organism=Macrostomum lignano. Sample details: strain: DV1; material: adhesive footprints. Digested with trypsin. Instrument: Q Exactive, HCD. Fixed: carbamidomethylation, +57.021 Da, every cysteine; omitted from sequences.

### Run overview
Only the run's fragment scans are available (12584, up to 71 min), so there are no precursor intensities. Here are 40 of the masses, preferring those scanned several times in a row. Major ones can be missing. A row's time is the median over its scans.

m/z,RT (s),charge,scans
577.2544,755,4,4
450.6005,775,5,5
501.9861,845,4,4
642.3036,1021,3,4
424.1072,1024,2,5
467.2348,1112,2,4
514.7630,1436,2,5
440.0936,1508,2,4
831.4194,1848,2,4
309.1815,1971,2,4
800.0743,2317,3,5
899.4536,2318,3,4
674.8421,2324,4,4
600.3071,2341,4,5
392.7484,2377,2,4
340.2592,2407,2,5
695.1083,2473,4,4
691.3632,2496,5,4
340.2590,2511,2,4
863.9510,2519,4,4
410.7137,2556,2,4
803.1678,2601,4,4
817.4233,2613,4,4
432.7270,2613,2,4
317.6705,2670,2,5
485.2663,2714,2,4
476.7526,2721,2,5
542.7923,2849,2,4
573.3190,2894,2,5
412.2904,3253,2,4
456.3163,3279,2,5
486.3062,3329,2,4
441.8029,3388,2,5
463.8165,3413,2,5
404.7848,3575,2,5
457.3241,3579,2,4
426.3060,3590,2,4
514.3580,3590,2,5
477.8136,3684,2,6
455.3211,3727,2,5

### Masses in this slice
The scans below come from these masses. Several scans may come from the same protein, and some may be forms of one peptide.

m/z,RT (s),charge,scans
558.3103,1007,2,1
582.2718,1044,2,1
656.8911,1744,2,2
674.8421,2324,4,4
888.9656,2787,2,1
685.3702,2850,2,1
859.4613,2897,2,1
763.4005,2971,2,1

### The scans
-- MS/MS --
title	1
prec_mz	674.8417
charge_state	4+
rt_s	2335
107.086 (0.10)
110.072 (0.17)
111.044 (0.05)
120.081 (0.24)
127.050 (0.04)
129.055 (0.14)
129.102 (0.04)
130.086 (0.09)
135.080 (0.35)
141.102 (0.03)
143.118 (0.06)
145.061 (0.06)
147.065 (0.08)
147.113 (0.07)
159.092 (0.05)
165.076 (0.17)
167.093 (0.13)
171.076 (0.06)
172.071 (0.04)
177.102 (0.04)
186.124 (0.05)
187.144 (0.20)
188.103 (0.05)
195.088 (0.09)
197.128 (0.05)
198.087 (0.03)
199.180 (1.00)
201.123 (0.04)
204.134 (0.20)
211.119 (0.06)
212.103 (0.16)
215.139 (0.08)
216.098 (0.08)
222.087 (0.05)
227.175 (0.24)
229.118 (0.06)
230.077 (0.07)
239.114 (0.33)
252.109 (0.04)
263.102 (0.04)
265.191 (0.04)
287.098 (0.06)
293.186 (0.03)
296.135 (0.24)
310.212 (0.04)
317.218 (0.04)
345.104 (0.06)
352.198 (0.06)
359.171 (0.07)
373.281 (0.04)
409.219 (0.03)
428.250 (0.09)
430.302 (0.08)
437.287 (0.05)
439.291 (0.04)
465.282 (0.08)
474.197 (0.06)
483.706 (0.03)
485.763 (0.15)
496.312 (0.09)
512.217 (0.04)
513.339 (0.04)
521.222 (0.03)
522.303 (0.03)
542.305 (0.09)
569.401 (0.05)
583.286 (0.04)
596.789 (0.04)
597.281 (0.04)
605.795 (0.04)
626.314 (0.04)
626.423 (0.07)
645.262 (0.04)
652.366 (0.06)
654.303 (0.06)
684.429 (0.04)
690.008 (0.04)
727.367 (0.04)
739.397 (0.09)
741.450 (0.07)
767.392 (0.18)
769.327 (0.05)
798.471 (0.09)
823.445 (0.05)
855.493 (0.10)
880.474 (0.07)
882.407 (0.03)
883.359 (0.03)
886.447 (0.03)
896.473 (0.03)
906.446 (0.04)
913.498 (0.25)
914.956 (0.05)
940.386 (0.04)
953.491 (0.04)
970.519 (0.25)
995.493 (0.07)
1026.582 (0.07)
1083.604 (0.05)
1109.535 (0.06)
What it could be: none found

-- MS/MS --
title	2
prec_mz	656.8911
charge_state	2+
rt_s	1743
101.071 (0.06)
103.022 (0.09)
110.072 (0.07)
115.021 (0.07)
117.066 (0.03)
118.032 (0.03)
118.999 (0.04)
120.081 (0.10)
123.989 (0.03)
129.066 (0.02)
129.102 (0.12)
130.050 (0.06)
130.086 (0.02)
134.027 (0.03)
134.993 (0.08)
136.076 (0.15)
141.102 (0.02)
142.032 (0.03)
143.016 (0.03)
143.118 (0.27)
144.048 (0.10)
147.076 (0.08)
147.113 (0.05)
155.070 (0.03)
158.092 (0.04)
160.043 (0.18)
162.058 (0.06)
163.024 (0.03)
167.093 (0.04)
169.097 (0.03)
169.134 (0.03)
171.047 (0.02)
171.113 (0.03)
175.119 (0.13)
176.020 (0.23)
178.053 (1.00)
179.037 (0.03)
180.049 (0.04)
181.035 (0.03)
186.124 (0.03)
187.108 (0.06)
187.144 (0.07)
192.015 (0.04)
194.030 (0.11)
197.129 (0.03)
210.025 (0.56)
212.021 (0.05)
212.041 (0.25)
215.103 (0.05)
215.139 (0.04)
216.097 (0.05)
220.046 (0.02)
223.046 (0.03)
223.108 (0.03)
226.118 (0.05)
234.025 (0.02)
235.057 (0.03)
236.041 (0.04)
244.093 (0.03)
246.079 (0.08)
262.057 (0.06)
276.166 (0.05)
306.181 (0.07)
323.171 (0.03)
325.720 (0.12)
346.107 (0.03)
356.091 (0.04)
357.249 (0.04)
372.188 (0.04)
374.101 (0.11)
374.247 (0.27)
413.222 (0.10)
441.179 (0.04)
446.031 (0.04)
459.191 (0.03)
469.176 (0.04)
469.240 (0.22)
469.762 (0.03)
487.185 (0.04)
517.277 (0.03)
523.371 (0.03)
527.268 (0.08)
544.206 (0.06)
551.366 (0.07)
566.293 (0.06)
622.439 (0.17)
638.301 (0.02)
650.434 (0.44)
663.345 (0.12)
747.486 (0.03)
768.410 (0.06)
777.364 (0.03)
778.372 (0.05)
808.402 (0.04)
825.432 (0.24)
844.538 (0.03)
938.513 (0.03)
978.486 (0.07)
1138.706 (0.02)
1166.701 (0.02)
What it could be:
#1 RPVVVVPPPPQQ, probability 99%
Protein: UspA domain-containing protein (BOX15_Mlig004291g1, A0A267EWV0)
Labelled peaks: 101.071 -> Q immonium, 129.066 -> y1-H2O, 130.050 -> y1-NH3, 147.076 -> y1, 325.720 -> b6^2+, 372.188 -> y3, 374.247 -> b7^2+, 469.240 -> y4, 523.371 -> a5, 551.366 -> b5, 566.293 -> y5, 622.439 -> a6, 650.434 -> b6, 663.345 -> y6, 747.486 -> b7, 844.538 -> b8, 1138.706 -> a11, 1166.701 -> b11

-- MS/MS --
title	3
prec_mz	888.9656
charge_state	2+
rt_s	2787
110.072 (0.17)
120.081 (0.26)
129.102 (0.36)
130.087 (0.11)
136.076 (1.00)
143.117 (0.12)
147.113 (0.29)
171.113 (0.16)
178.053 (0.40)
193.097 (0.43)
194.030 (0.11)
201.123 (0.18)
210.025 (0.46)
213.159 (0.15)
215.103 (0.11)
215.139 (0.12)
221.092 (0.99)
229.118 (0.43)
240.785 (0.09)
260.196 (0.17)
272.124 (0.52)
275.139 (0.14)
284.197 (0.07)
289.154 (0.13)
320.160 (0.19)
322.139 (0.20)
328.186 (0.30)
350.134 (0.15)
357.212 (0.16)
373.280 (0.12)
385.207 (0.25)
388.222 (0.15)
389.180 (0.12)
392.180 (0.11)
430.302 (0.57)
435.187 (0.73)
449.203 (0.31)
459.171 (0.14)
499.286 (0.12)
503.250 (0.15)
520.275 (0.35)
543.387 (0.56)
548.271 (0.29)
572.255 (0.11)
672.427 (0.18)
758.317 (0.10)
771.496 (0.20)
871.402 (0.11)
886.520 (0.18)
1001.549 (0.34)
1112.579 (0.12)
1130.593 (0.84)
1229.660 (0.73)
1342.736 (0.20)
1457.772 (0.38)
What it could be:
#1 YGVDLVEDDVELGLLK, probability 99%
Protein: Tektin (A0A1I8IVP9)
Labelled peaks: 129.102 -> y1-H2O, 130.087 -> y1-NH3, 136.076 -> Y immonium, 143.117 -> int(LG-CO), 147.113 -> y1, 171.113 -> int(LG), 193.097 -> a2, 201.123 -> int(DL-CO), 213.159 -> int(LV), 215.103 -> int(VD), 221.092 -> b2, 229.118 -> int(DL), 260.196 -> y2, 272.124 -> int(GVD), 284.197 -> int(LGL), 320.160 -> b3, 328.186 -> int(VDL), 373.280 -> y3, 385.207 -> int(GVDL), 430.302 -> y4, 435.187 -> b4, 459.171 -> int(VEDD), 520.275 -> a5, 543.387 -> y5, 548.271 -> b5, 672.427 -> y6, 771.496 -> y7, 886.520 -> y8, 1001.549 -> y9, 1112.579 -> y10-H2O, 1130.593 -> y10, 1229.660 -> y11, 1342.736 -> y12, 1457.772 -> y13

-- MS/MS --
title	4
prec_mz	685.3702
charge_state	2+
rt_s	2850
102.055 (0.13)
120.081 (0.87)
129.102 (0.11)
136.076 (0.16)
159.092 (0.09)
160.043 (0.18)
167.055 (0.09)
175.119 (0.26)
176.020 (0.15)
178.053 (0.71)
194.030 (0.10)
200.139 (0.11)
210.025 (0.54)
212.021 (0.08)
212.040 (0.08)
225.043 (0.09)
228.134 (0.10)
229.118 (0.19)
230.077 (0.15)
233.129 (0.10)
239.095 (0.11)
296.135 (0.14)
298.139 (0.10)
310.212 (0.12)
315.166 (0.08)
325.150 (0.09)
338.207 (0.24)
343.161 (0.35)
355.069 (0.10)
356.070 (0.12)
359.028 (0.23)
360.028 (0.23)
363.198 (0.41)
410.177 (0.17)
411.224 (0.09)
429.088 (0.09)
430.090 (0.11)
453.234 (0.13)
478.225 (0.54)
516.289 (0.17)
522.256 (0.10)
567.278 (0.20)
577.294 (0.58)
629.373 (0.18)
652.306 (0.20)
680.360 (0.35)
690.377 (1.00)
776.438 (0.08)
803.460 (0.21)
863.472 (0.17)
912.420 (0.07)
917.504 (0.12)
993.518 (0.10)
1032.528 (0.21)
What it could be:
#1 [Gln->pyro-Glu]-QLIDNILVDTSR, probability 99%
Protein: Tektin (A0A1I8IVP9)
Labelled peaks: 175.119 -> y1, 310.212 -> a3, 338.207 -> b3, 343.161 -> int(IDN), 363.198 -> y3, 453.234 -> b4, 478.225 -> y4, 567.278 -> b5, 577.294 -> y5, 680.360 -> b6, 690.377 -> y6, 803.460 -> y7, 917.504 -> y8, 1032.528 -> y9

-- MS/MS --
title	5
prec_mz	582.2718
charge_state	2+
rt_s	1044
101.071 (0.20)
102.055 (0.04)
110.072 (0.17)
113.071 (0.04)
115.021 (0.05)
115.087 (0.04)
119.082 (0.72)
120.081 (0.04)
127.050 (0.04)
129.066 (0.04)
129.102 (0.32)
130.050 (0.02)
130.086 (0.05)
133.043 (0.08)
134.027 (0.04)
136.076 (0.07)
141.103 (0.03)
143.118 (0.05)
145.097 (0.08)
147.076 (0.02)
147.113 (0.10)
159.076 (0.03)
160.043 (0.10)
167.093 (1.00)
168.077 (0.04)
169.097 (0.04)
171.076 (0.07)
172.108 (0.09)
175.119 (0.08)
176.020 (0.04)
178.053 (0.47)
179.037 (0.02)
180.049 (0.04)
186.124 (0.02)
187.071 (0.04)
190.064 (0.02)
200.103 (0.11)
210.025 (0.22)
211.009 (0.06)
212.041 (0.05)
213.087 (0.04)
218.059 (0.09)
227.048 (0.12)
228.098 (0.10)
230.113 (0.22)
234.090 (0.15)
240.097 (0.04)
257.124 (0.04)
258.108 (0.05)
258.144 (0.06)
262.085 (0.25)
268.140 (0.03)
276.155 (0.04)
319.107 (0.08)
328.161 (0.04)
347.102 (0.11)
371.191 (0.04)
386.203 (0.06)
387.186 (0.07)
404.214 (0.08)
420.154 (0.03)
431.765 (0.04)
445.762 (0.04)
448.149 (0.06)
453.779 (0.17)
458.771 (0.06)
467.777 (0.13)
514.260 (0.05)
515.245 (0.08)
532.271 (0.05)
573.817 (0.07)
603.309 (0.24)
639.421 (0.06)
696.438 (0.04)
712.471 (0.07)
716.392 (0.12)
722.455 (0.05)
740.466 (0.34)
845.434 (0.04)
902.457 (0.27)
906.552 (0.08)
What it could be:
#1 TCGEIAQQEK, probability 99%
Protein: Tektin (A0A1I8IVP9)
Labelled peaks: 101.071 -> Q immonium, 102.055 -> E immonium, 129.102 -> y1-H2O, 130.086 -> y1-NH3, 133.043 -> C(cam) immonium, 147.113 -> y1, 234.090 -> a2, 258.144 -> y2-H2O, 262.085 -> b2, 276.155 -> y2, 319.107 -> b3, 328.161 -> int(AQQ), 347.102 -> int(CGE), 371.191 -> int(GEIA), 386.203 -> y3-H2O, 387.186 -> y3-NH3, 404.214 -> y3, 420.154 -> a4, 448.149 -> b4, 514.260 -> y4-H2O, 515.245 -> y4-NH3, 532.271 -> y4, 603.309 -> y5, 716.392 -> y6, 845.434 -> y7, 902.457 -> y8

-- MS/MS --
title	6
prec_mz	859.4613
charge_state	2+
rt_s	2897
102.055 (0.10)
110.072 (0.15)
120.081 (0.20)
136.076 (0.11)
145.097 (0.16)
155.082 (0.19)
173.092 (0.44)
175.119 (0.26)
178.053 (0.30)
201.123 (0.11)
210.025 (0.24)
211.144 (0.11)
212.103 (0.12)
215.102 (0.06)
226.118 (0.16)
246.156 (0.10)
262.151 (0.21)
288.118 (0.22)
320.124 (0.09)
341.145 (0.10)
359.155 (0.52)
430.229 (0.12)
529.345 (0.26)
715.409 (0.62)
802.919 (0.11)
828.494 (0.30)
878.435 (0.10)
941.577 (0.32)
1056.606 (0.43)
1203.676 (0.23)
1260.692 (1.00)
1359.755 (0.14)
What it could be:
#1 ATADVGFDLLGEGLLAR, probability 99%
Protein: Coiled-coil domain-containing protein 170 (BOX15_Mlig026782g2, A0A267E0S7)
Labelled peaks: 102.055 -> E immonium, 120.081 -> F immonium, 145.097 -> a2, 155.082 -> b2-H2O, 173.092 -> b2, 175.119 -> y1, 215.102 -> int(DV), 226.118 -> b3-H2O, 246.156 -> y2, 288.118 -> int(TAD), 320.124 -> int(GFD), 341.145 -> b4-H2O, 359.155 -> b4, 529.345 -> y5, 715.409 -> y7, 828.494 -> y8, 941.577 -> y9, 1056.606 -> y10, 1203.676 -> y11, 1260.692 -> y12, 1359.755 -> y13

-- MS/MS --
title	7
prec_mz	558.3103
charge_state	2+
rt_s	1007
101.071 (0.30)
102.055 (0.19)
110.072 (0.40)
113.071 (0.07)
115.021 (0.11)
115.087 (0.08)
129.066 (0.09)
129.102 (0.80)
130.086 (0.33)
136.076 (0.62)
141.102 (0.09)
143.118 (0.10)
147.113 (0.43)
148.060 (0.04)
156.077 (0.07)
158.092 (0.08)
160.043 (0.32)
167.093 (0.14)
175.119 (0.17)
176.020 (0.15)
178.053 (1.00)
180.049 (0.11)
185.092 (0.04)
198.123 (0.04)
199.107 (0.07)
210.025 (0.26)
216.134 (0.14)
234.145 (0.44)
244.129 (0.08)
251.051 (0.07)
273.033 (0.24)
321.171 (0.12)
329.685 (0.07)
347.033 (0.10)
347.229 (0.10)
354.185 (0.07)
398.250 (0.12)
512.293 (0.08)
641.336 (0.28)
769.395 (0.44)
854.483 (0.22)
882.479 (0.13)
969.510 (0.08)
What it could be:
#1 RLQNEQLSK, probability 99%
Protein: ATP synthase F1 subunit epsilon (BOX15_Mlig021519g1, A0A267GME3)
Labelled peaks: 101.071 -> Q immonium, 102.055 -> E immonium, 129.102 -> y1-H2O, 130.086 -> y1-NH3, 147.113 -> y1, 216.134 -> y2-H2O, 234.145 -> y2, 321.171 -> b5^2+, 347.229 -> y3, 398.250 -> b3, 512.293 -> b4, 641.336 -> b5, 769.395 -> b6, 854.483 -> a7, 882.479 -> b7, 969.510 -> b8

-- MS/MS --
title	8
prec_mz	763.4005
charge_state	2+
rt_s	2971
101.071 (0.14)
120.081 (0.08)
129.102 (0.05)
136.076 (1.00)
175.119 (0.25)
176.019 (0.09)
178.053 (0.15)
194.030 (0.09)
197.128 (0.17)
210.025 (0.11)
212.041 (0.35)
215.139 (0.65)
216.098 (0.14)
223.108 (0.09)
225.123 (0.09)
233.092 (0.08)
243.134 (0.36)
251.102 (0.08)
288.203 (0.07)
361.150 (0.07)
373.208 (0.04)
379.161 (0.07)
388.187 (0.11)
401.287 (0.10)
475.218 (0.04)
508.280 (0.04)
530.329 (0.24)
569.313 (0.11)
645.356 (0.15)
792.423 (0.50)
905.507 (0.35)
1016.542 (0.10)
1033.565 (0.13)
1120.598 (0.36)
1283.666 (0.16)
What it could be:
#1 ELYSQIFDELIR, probability 99%
Protein: Dynein, axonemal, light intermediate chain 1 (A0A1I8HJS7)
Labelled peaks: 101.071 -> Q immonium, 120.081 -> F immonium, 136.076 -> Y immonium, 175.119 -> y1, 215.139 -> a2, 216.098 -> int(SQ), 223.108 -> int(YS-CO), 225.123 -> b2-H2O, 233.092 -> int(YS-H2O), 243.134 -> b2, 251.102 -> int(YS), 288.203 -> y2, 361.150 -> int(YSQ-H2O), 379.161 -> int(YSQ), 388.187 -> b3-H2O, 401.287 -> y3, 475.218 -> b4-H2O, 508.280 -> y8-H2O^2+, 530.329 -> y4, 645.356 -> y5, 792.423 -> y6, 905.507 -> y7, 1016.542 -> y8-NH3, 1033.565 -> y8, 1120.598 -> y9, 1283.666 -> y10

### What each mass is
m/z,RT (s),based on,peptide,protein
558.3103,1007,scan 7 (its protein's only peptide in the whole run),RLQNEQLSK,ATP synthase F1 subunit epsilon (A0A267GME3) (rests on one peptide)
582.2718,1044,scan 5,TCGEIAQQEK,Tektin (A0A1I8IVP9)
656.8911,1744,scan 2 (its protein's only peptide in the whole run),RPVVVVPPPPQQ,UspA domain-containing protein (A0A267EWV0) (rests on one peptide)
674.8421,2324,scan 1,unlabelled,-
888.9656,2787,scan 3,YGVDLVEDDVELGLLK,Tektin (A0A1I8IVP9)
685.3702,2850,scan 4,[Gln->pyro-Glu]-QLIDNILVDTSR,Tektin (A0A1I8IVP9)
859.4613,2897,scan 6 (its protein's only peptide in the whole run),ATADVGFDLLGEGLLAR,Coiled-coil domain-containing protein 170 (A0A267E0S7) (rests on one peptide)
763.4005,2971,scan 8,ELYSQIFDELIR,"Dynein, axonemal, light intermediate chain 1 (A0A1I8HJS7)"

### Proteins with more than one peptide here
- Scans 3, 4 and 5: 3 peptides of Tektin (A0A1I8IVP9). These scans cover residues 148-163, 265-276 and 310-319 of its 846 residues.